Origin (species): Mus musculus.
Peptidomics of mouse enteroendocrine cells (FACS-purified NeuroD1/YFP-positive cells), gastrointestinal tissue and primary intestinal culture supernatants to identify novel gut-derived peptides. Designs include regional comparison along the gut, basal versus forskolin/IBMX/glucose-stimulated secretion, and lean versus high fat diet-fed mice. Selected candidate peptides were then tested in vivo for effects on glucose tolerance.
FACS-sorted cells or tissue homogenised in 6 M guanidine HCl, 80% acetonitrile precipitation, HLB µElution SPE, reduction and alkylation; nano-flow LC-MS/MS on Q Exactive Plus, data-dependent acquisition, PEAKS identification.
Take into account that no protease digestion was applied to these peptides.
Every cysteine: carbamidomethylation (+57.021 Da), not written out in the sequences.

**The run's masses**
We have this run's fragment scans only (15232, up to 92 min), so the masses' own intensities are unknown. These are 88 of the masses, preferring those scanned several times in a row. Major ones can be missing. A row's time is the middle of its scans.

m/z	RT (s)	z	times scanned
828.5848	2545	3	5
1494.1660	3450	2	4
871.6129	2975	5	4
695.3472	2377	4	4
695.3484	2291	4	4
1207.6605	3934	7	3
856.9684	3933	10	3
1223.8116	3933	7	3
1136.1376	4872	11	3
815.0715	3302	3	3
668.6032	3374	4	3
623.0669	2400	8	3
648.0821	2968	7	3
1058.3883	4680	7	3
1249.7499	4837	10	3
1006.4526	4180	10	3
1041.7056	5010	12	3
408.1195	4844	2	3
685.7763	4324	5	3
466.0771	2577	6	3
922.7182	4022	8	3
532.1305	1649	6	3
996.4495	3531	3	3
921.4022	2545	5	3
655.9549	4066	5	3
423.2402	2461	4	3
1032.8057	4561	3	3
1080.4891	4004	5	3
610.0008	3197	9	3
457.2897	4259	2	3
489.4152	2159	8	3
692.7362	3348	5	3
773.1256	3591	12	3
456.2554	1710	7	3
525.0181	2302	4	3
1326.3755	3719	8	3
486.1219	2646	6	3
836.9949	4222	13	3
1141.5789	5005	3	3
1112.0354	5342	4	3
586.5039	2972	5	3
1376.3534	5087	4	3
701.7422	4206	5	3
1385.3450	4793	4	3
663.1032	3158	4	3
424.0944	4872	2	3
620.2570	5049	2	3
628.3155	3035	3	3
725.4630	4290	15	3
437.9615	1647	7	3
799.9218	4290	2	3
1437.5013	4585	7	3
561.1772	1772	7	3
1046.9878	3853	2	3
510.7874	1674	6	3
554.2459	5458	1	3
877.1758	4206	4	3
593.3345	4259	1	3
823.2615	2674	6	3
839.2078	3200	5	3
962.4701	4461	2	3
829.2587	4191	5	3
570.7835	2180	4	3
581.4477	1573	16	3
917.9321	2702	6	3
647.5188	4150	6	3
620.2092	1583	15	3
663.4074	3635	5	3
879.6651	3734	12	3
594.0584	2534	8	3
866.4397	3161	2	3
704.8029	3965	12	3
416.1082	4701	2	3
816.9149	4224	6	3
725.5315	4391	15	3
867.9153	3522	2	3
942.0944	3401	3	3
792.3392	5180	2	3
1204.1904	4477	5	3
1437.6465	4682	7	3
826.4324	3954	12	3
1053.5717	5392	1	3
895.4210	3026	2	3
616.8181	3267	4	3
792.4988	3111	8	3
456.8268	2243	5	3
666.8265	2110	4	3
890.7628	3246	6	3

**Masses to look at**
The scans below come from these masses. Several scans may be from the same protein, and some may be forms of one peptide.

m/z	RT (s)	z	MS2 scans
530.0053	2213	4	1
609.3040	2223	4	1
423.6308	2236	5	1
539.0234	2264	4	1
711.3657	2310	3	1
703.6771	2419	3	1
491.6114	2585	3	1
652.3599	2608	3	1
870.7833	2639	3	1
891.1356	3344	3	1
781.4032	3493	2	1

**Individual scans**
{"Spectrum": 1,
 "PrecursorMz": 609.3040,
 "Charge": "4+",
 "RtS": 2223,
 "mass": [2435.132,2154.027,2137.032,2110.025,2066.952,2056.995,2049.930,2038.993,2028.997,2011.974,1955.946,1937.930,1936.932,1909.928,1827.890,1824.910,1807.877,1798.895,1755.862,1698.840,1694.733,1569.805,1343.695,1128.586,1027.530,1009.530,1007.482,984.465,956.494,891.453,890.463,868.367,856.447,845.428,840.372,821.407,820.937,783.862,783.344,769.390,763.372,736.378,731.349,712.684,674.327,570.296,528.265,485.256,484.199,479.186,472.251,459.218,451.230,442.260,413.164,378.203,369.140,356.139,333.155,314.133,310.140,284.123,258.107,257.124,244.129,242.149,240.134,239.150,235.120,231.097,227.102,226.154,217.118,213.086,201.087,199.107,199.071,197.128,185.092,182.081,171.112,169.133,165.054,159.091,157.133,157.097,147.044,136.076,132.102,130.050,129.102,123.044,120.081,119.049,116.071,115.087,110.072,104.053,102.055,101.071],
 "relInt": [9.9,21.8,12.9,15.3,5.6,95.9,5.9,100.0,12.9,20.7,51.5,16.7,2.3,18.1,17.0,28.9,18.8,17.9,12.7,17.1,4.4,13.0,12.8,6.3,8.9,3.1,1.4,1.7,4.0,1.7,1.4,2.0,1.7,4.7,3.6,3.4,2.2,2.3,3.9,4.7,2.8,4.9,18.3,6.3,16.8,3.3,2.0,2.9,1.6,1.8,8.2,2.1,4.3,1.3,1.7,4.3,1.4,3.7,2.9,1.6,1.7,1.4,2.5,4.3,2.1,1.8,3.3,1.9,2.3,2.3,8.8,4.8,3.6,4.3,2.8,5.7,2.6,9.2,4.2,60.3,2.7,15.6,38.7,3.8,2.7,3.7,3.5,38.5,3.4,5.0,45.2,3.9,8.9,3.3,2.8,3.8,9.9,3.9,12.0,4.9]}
Rank 1: VRTDMAGPKATKSPEEGAETPVY
ID confidence: 0.99
Next best: -
Source protein: Carbonyl reductase [NADPH] 1 (Cbr1, P48758)
Peak identities: 102.055 -> imm(E), 104.053 -> imm(M), 120.081 -> b2-NH3 2+, 136.076 -> imm(Y), 157.097 -> SP-CO internal, 169.133 -> PV-CO internal, 171.112 -> TP-CO internal, 182.081 -> y1, 185.092 -> SP internal, 197.128 -> PV internal, 199.107 -> TP internal, 201.087 -> AE internal, 213.086 -> ET-H2O internal, 226.154 -> PK internal, 227.102 -> PE internal, 231.097 -> ET internal, 239.150 -> b2-NH3, 258.107 -> EGA internal, 314.133 -> SPE internal, 378.203 -> y3, 413.164 -> PEEG internal, 472.251 -> b4, 674.327 -> b6, 731.349 -> b7, 956.494 -> b9, 1009.530 -> b10-H2O, 1027.530 -> b10, 1128.586 -> b11, 1343.695 -> b13, 1569.805 -> b15, 1698.840 -> b16, 1755.862 -> b17, 1937.930 -> b19-H2O, 1955.946 -> b19, 2028.997 -> a20, 2038.993 -> b20-H2O, 2056.995 -> b20, 2137.032 -> b21-NH3, 2154.027 -> b21

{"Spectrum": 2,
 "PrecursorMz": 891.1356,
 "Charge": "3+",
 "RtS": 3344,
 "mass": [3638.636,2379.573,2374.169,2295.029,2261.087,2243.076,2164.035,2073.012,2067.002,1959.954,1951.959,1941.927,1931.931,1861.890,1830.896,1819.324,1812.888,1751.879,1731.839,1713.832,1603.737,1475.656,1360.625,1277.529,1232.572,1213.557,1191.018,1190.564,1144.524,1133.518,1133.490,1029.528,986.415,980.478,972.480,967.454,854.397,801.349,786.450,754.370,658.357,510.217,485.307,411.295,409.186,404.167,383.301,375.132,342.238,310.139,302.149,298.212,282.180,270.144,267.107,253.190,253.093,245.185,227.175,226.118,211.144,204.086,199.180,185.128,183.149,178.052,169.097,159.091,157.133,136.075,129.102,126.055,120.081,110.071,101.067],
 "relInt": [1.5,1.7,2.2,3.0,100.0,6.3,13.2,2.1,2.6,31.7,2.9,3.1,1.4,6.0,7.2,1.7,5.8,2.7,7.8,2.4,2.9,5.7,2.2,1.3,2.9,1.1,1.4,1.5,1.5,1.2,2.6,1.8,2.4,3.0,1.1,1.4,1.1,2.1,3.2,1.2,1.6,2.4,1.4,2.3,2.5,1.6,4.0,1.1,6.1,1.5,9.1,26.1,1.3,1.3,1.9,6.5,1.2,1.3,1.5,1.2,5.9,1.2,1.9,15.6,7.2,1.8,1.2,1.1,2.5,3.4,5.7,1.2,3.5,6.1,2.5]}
Rank 1: LALLPPDAEGPHGQFVQDKKVEPW
ID confidence: 0.90
Next best: -
Source protein: Carbonyl reductase [NADPH] 1 (Cbr1, P48758)
Peak identities: 110.071 -> imm(H), 120.081 -> imm(F), 157.133 -> a2, 159.091 -> imm(W), 183.149 -> LP-CO internal, 185.128 -> b2, 199.180 -> LL-CO internal, 211.144 -> LP internal, 227.175 -> LL internal, 298.212 -> b3, 302.149 -> y2, 310.139 -> PPD internal, 383.301 -> a4, 411.295 -> b4, 485.307 -> KKVE internal, 510.217 -> PPDAE internal, 658.357 -> y5, 786.450 -> y6, 1029.528 -> y8, 1751.879 -> y15, 1951.959 -> y17, 2067.002 -> y18, 2164.035 -> y19, 2243.076 -> y20-H2O, 2261.087 -> y20, 2374.169 -> y21

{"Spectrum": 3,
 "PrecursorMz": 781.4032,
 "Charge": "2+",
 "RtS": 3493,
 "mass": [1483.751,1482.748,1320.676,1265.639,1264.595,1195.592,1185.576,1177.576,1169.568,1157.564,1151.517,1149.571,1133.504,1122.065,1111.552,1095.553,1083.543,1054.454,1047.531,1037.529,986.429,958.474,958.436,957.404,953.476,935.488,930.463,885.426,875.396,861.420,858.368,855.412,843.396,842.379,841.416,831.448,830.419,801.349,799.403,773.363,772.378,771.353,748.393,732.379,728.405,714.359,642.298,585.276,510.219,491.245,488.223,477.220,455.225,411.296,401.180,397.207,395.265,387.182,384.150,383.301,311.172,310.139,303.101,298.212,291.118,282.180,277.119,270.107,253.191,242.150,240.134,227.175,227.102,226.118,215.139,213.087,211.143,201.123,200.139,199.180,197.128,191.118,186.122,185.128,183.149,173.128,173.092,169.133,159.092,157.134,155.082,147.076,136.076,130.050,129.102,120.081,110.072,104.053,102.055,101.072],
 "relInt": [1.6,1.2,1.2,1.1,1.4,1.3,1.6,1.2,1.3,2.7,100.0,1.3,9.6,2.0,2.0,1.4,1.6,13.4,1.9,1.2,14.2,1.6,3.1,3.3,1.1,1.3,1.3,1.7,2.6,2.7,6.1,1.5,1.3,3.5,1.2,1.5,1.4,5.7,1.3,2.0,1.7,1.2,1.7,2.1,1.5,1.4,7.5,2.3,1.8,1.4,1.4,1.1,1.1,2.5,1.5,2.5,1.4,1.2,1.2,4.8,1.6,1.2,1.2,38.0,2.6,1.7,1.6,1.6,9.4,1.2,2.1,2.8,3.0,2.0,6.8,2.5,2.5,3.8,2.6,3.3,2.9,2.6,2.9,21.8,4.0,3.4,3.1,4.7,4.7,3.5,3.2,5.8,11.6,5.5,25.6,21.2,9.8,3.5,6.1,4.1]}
Compared with scan 2, the neutral mass is about 1109.59 Da lighter. Shared peaks include that scan's b2, b3 and b4. Shifted by that mass: that scan's y15 to 642.298 (y6 here), y17 to 842.379 (y8 here), y18 to 957.404 (y9 here), y19 to 1054.454 (y10 here), y20 to 1151.517 (y11 here).
Rank 1: LALLPPDAEGPHGQF
ID confidence: 0.99
Next best: -
Source protein: Carbonyl reductase [NADPH] 1 (Cbr1, P48758)
Peak identities: 101.072 -> imm(Q), 102.055 -> imm(E), 110.072 -> imm(H), 120.081 -> imm(F), 155.082 -> GP internal, 157.134 -> a2, 183.149 -> LP-CO internal, 185.128 -> b2, 199.180 -> LL-CO internal, 211.143 -> LP internal, 213.087 -> PD internal, 227.175 -> LL internal, 277.119 -> y2-NH3, 298.212 -> b3, 310.139 -> PPD internal, 383.301 -> a4, 395.265 -> ALLP internal, 411.296 -> b4, 488.223 -> y4, 510.219 -> PPDAE internal, 585.276 -> y5, 642.298 -> y6, 842.379 -> y8, 957.404 -> y9, 1054.454 -> y10, 1133.504 -> y11-H2O, 1151.517 -> y11, 1264.595 -> y12

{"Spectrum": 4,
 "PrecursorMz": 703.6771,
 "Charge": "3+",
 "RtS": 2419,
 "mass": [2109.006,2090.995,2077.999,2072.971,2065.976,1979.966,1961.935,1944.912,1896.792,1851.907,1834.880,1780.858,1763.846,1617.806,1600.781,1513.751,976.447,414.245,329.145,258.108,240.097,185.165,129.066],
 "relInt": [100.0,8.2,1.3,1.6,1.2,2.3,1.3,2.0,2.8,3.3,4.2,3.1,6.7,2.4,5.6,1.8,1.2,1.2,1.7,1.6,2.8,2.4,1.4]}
Rank 1: (ac)-SQAYSSSQRVSSYRRTFG
ID confidence: 0.60
Next best: -
Source protein: Desmin (Des, P31001), if the peptide is right
Peak identities: 240.097 -> b2-H2O, 258.108 -> b2, 329.145 -> b3, 1513.751 -> y13-NH3, 1600.781 -> y14-NH3, 1617.806 -> y14, 1763.846 -> y15-NH3, 1780.858 -> y15, 1834.880 -> y16-NH3, 1851.907 -> y16, 1979.966 -> y17, 2109.006 -> p

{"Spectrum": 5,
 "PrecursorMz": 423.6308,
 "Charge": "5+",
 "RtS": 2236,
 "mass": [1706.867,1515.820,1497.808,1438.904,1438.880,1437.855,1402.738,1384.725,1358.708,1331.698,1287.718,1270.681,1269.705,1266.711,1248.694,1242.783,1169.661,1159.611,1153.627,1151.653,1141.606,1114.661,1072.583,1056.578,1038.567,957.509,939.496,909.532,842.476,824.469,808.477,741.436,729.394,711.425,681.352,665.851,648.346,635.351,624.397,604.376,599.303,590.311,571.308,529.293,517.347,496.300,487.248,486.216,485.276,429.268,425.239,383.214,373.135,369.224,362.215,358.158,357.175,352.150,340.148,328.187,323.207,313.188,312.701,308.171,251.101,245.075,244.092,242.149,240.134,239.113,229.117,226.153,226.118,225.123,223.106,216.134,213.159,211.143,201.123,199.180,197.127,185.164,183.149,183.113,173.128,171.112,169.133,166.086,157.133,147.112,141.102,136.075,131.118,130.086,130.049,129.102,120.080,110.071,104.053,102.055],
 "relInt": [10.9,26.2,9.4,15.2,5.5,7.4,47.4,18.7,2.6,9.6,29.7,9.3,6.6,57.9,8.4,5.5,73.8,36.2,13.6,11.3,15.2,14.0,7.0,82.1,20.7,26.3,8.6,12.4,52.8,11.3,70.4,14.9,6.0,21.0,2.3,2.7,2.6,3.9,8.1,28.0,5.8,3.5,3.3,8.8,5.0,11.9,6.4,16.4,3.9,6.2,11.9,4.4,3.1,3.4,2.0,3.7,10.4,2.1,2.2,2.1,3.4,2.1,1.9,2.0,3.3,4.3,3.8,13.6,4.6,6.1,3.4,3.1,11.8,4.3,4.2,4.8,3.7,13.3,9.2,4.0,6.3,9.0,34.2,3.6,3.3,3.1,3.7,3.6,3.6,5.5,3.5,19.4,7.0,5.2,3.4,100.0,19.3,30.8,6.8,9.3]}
Rank 1: LQDEIIDKSYTPSKIRHA
ID confidence: 0.99
Next best: -
Source protein: Sorting nexin-3 (Snx3, O70492)
Peak identities: 102.055 -> imm(E), 110.071 -> imm(H), 136.075 -> imm(Y), 225.123 -> b2-NH3, 242.149 -> b2, 312.701 -> y5 2+, 313.188 -> PSK internal, 340.148 -> b3-NH3, 352.150 -> SYT internal, 357.175 -> b3, 358.158 -> DEI internal, 373.135 -> QDE internal, 383.214 -> y3, 486.216 -> b4, 496.300 -> y4, 571.308 -> y10-H2O 2+, 599.303 -> b5, 624.397 -> y5, 635.351 -> y11-H2O 2+, 711.425 -> y6, 808.477 -> y7, 909.532 -> y8, 1072.583 -> y9, 1141.606 -> y10-H2O, 1159.611 -> y10, 1269.705 -> y11-H2O, 1270.681 -> y11-NH3, 1287.718 -> y11, 1384.725 -> y12-H2O, 1402.738 -> y12, 1497.808 -> y13-H2O, 1515.820 -> y13

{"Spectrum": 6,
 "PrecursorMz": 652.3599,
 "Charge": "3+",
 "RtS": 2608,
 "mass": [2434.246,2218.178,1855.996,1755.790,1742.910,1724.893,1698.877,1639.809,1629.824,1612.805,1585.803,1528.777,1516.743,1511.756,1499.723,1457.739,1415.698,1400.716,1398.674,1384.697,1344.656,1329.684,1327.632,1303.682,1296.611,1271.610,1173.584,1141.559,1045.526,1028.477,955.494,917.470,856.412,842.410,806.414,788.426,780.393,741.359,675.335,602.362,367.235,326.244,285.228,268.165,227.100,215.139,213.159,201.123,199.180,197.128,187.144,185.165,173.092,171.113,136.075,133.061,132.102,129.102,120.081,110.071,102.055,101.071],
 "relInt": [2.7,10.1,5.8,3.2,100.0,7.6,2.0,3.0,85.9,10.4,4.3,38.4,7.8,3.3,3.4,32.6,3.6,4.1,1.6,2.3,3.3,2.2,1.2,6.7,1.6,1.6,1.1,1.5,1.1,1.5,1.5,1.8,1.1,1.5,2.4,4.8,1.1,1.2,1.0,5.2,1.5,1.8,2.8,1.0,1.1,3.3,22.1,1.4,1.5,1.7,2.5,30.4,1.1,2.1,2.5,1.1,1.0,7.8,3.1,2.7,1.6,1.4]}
Rank 1: VIITAGARQQEGESRLNL
ID confidence: 0.99
Next best: -
Source protein: L-lactate dehydrogenase A chain (Ldha, P06151)
Peak identities: 101.071 -> imm(Q), 102.055 -> imm(E), 132.102 -> y1, 173.092 -> TA internal, 185.165 -> a2, 187.144 -> IT-CO internal, 197.128 -> IT-H2O internal, 213.159 -> b2, 215.139 -> IT internal, 326.244 -> b3, 602.362 -> y5, 788.426 -> y7, 806.414 -> y15-H2O 2+, 917.470 -> y8, 1045.526 -> y9, 1173.584 -> y10, 1329.684 -> y11, 1400.716 -> y12, 1457.739 -> y13, 1511.756 -> y14-NH3, 1528.777 -> y14, 1612.805 -> y15-NH3, 1629.824 -> y15, 1724.893 -> y16-H2O, 1742.910 -> y16, 1855.996 -> y17

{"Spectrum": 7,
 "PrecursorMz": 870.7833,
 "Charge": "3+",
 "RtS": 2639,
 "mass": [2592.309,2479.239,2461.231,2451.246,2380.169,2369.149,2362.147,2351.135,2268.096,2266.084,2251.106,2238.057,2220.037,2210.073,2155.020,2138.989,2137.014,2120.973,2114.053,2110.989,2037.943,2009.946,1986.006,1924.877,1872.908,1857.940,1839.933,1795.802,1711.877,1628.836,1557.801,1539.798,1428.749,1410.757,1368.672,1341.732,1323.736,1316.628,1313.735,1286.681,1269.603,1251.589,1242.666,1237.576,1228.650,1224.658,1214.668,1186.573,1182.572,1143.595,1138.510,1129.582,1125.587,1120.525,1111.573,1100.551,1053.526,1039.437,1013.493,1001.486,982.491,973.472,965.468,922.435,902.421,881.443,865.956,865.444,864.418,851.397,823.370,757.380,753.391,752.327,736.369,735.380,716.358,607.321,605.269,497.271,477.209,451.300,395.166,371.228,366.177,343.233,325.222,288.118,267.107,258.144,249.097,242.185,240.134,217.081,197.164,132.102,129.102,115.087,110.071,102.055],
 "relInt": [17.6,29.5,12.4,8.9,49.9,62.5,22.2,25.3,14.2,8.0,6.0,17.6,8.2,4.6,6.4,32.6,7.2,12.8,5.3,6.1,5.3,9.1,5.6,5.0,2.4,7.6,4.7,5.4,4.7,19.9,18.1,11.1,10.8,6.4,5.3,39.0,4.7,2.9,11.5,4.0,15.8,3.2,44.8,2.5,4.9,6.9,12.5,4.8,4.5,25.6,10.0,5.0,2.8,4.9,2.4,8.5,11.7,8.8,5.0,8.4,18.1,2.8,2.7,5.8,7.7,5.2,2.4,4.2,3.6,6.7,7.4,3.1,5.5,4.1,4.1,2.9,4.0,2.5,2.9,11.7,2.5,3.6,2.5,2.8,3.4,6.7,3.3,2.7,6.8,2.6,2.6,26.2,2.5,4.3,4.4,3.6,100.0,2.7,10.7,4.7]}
Rank 1: IKTIETRDGEVVSEATQQQHEVL
ID confidence: 0.99
Next best: -
Source protein: Desmin (Des, P31001)
Peak identities: 102.055 -> imm(E), 110.071 -> imm(H), 132.102 -> y1, 217.081 -> SE internal, 240.134 -> y4-H2O 2+, 242.185 -> b2, 249.097 -> HE-H2O internal, 267.107 -> HE internal, 288.118 -> SEA internal, 325.222 -> b3-H2O, 343.233 -> b3, 366.177 -> HEV internal, 395.166 -> QHE internal, 497.271 -> y4, 607.321 -> y5-H2O, 735.380 -> y6-H2O, 753.391 -> y6, 864.418 -> y7-NH3, 865.444 -> b16 2+, 881.443 -> y7, 965.468 -> y8-NH3, 982.491 -> y8, 1013.493 -> y18 2+, 1053.526 -> y9, 1125.587 -> b10-H2O, 1143.595 -> b10, 1182.572 -> y10, 1214.668 -> a11, 1224.658 -> b11-H2O, 1242.666 -> b11, 1251.589 -> y11-H2O, 1269.603 -> y11, 1313.735 -> a12, 1341.732 -> b12, 1368.672 -> y12, 1410.757 -> b13-H2O, 1539.798 -> b14-H2O, 1557.801 -> b14, 1628.836 -> b15, 1711.877 -> b16-H2O, 1839.933 -> b17-H2O, 1857.940 -> b17, 1986.006 -> b18, 2114.053 -> b19, 2137.014 -> y19-H2O, 2155.020 -> y19, 2251.106 -> b20, 2268.096 -> y20, 2351.135 -> y21-H2O, 2362.147 -> b21-H2O, 2369.149 -> y21, 2380.169 -> b21, 2451.246 -> a22, 2461.231 -> b22-H2O, 2479.239 -> b22

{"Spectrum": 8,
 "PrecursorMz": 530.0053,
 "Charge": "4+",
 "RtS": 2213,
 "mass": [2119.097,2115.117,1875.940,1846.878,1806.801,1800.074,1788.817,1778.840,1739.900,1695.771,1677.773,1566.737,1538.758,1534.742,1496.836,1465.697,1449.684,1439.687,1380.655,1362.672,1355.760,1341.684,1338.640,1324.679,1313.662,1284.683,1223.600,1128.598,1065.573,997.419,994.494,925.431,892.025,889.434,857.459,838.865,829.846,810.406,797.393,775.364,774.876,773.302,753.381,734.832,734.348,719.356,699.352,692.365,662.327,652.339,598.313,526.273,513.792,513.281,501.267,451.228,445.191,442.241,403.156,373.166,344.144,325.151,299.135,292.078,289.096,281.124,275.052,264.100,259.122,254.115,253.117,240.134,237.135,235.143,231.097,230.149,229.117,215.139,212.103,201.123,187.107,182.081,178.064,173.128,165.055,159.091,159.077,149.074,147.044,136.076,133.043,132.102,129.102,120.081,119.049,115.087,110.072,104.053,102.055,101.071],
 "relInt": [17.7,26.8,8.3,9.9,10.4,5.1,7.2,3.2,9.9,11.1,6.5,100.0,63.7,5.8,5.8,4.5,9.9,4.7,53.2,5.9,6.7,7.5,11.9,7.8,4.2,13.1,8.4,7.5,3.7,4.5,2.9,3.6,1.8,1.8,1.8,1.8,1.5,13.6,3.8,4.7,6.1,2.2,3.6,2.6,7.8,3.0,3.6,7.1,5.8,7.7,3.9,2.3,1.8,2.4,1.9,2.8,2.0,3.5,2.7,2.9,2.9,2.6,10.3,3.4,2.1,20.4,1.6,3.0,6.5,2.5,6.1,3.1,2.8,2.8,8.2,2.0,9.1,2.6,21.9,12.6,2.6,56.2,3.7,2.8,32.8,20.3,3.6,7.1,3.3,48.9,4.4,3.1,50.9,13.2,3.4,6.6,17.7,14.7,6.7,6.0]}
Rank 1: VEDTKKGVHAEEGWPNSAY
ID confidence: 0.99
Next best: -
Source protein: Carbonyl reductase [NADPH] 1 (Cbr1, P48758)
Peak identities: 102.055 -> imm(E), 110.072 -> imm(H), 136.076 -> imm(Y), 159.091 -> imm(W), 182.081 -> y1, 201.123 -> a2, 229.117 -> b2, 253.117 -> y2, 281.124 -> PNS-H2O internal, 299.135 -> PNS internal, 344.144 -> b3, 445.191 -> b4, 662.327 -> b12 2+, 774.876 -> b14-H2O 2+, 775.364 -> b14-NH3 2+, 857.459 -> b8, 889.434 -> b16 2+, 1065.573 -> b10, 1362.672 -> b13-H2O, 1380.655 -> b13, 1538.758 -> a14, 1566.737 -> b14, 1846.878 -> b17-H2O

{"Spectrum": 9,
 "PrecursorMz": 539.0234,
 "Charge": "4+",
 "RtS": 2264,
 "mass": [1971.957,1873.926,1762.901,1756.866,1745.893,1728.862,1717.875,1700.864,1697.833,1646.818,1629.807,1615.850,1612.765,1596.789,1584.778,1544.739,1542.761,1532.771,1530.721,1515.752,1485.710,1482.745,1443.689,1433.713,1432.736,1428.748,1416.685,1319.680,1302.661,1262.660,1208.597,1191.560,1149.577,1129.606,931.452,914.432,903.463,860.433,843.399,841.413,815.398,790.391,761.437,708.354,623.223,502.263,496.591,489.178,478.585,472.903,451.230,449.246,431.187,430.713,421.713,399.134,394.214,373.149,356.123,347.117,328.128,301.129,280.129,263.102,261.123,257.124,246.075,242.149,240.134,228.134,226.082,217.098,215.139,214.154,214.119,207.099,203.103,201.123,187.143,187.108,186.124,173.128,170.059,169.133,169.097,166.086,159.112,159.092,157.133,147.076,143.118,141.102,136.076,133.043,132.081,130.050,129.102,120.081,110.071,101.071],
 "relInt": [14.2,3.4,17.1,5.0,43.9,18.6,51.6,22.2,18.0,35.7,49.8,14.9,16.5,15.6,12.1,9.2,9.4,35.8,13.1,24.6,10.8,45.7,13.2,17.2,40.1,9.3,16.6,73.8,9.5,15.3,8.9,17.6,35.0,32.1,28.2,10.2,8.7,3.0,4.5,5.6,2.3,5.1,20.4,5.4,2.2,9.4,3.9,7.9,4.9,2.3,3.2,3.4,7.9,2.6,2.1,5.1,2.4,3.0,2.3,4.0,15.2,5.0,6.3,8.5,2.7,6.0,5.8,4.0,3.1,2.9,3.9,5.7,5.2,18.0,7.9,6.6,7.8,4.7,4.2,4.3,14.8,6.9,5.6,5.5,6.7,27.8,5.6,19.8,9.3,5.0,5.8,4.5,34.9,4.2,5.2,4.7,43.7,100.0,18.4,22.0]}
Rank 1: WCQRKTAPYKNVNVQNF
ID confidence: 0.99
Next best: -
Source protein: Alpha-actinin-4 (Actn4, P57780)
Peak identities: 101.071 -> imm(Q), 120.081 -> imm(F), 133.043 -> imm(C(cam)), 136.076 -> imm(Y), 141.102 -> AP-CO internal, 159.092 -> imm(W), 166.086 -> y1, 169.097 -> AP internal, 186.124 -> NV-CO internal, 214.119 -> NV internal, 228.134 -> VQ internal, 261.123 -> PY internal, 263.102 -> y2-NH3, 280.129 -> y2, 347.117 -> b2, 421.713 -> b6-H2O 2+, 430.713 -> b6 2+, 708.354 -> b11-H2O 2+, 815.398 -> b13-NH3 2+, 843.399 -> b6-NH3, 860.433 -> b6, 903.463 -> a7, 914.432 -> b7-NH3, 931.452 -> b7, 1191.560 -> b9, 1302.661 -> b10-NH3, 1319.680 -> b10, 1416.685 -> b11-NH3, 1433.713 -> b11, 1515.752 -> b12-NH3, 1532.771 -> b12, 1629.807 -> b13-NH3, 1646.818 -> b13, 1728.862 -> b14-NH3, 1745.893 -> b14, 1873.926 -> b15

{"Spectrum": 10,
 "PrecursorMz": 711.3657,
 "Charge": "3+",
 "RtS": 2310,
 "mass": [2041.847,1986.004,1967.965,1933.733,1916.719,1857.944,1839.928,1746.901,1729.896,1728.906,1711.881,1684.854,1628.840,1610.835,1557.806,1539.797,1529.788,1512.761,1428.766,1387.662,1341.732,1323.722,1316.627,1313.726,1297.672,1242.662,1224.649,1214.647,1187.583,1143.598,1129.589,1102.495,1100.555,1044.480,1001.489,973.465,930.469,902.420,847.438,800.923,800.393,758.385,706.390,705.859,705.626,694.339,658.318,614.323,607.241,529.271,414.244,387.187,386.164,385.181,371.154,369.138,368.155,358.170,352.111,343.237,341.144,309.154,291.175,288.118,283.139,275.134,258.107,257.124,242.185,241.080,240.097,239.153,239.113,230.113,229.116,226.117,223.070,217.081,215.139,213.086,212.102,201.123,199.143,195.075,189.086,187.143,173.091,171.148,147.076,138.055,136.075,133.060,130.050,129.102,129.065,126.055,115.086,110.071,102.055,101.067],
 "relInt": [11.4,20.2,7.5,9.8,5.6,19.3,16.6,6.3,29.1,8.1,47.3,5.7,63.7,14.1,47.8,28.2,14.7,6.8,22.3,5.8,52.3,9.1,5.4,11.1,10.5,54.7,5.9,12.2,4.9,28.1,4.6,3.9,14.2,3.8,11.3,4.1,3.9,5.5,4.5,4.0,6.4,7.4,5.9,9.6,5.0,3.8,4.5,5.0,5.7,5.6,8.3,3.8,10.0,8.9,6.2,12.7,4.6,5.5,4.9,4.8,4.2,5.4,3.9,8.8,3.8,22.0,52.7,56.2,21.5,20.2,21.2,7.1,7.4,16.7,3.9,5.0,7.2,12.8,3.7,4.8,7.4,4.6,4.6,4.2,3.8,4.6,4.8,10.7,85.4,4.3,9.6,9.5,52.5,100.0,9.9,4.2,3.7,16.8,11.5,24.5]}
Against scan 7, this peptide measures about 478.25 Da lighter. Shared peaks include scan 7's b2, b10, b11, b12, b14, b15, b17 and b18. Moved by the same mass: scan 7's y6 to 275.134 (y2 here).
Rank 1: IKTIETRDGEVVSEATQQQ
ID confidence: 0.98
Next best: -
Source protein: Desmin (Des, P31001)
Peak identities: 102.055 -> imm(E), 129.065 -> y1-H2O, 130.050 -> y1-NH3, 147.076 -> y1, 171.148 -> VV-CO internal, 173.091 -> AT internal, 187.143 -> TI-CO internal, 189.086 -> SE-CO internal, 199.143 -> VV internal, 201.123 -> EV-CO internal, 212.102 -> TQ-H2O internal, 215.139 -> TI internal, 217.081 -> SE internal, 229.116 -> EV internal, 230.113 -> TQ internal, 242.185 -> b2, 257.124 -> y2-H2O, 258.107 -> y2-NH3, 275.134 -> y2, 288.118 -> SEA internal, 358.170 -> TQQ internal, 385.181 -> y3-H2O, 386.164 -> y3-NH3, 387.187 -> VSEA internal, 1001.489 -> y18-NH3 2+, 1143.598 -> b10, 1224.649 -> b11-H2O, 1242.662 -> b11, 1323.722 -> b12-H2O, 1341.732 -> b12, 1428.766 -> b13, 1539.797 -> b14-H2O, 1557.806 -> b14, 1610.835 -> b15-H2O, 1628.840 -> b15, 1711.881 -> b16-H2O, 1729.896 -> b16, 1839.928 -> b17-H2O, 1857.944 -> b17, 1986.004 -> b18

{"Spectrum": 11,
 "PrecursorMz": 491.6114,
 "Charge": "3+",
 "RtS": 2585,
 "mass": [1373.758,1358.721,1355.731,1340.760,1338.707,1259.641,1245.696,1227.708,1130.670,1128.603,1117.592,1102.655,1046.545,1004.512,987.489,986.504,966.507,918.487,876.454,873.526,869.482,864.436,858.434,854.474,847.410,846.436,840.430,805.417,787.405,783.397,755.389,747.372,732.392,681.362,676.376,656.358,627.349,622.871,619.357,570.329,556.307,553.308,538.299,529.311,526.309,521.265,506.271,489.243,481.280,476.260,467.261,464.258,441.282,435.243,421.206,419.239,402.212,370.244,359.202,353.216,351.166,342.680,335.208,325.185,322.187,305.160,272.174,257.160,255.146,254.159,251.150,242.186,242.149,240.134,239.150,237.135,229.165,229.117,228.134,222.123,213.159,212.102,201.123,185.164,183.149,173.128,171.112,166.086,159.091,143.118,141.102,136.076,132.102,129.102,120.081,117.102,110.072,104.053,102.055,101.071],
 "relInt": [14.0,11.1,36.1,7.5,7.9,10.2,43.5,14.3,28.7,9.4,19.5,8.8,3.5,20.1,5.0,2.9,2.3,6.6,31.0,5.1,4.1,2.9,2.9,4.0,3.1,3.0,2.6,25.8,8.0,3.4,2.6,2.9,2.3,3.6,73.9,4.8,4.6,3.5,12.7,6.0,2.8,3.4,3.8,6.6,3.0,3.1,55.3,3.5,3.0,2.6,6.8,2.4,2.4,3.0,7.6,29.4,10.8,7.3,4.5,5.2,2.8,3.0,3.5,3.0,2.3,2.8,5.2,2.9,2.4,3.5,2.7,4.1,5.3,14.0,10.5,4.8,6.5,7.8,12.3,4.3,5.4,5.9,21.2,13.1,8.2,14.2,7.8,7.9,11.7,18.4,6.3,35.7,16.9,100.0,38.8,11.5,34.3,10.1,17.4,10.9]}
Rank 1: VQKLQAEGLSPRF
ID confidence: 0.99
Next best: -
Source protein: Carbonyl reductase [NADPH] 1 (Cbr1, P48758)
Peak identities: 101.071 -> imm(Q), 102.055 -> imm(E), 120.081 -> imm(F), 143.118 -> GL-CO internal, 166.086 -> y1, 171.112 -> GL internal, 173.128 -> LS-CO internal, 201.123 -> LS internal, 228.134 -> b2, 229.165 -> QK-CO internal, 242.149 -> LQ internal, 242.186 -> KL internal, 254.159 -> PR internal, 257.160 -> QK internal, 305.160 -> y2-NH3, 322.187 -> y2, 370.244 -> QKL internal, 402.212 -> y3-NH3, 419.239 -> y3, 441.282 -> KLQA internal, 489.243 -> y4-NH3, 506.271 -> y4, 619.357 -> y5, 676.376 -> y6, 787.405 -> y7-H2O, 805.417 -> y7, 854.474 -> b8, 876.454 -> y8, 986.504 -> y9-H2O, 987.489 -> y9-NH3, 1004.512 -> y9, 1117.592 -> y10, 1245.696 -> y11, 1355.731 -> y12-H2O, 1373.758 -> y12

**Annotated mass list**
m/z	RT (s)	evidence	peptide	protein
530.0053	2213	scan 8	VEDTKKGVHAEEGWPNSAY	Cbr1
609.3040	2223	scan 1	VRTDMAGPKATKSPEEGAETPVY	Cbr1
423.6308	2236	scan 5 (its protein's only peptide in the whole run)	LQDEIIDKSYTPSKIRHA	Snx3 (rests on one peptide)
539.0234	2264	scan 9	WCQRKTAPYKNVNVQNF	Actn4
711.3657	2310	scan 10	IKTIETRDGEVVSEATQQQ	Des
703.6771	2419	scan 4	(ac)-SQAYSSSQRVSSYRRTFG (uncertain)	Des, if the peptide is right
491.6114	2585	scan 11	VQKLQAEGLSPRF	Cbr1
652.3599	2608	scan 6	VIITAGARQQEGESRLNL	Ldha
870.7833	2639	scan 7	IKTIETRDGEVVSEATQQQHEVL	Des
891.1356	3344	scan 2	LALLPPDAEGPHGQFVQDKKVEPW	Cbr1
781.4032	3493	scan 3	LALLPPDAEGPHGQF	Cbr1

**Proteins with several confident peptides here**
- Scans 1, 2, 3, 8 and 11: 5 peptides of Carbonyl reductase [NADPH] 1 (Cbr1, P48758). These scans cover residues 47-59, 176-194 and 231-277 of its 277 residues.
- Scans 7 and 10: 2 peptides of Desmin (Des, P31001). These scans cover residues 447-469 of its 469 residues. Scan 4 may belong here too.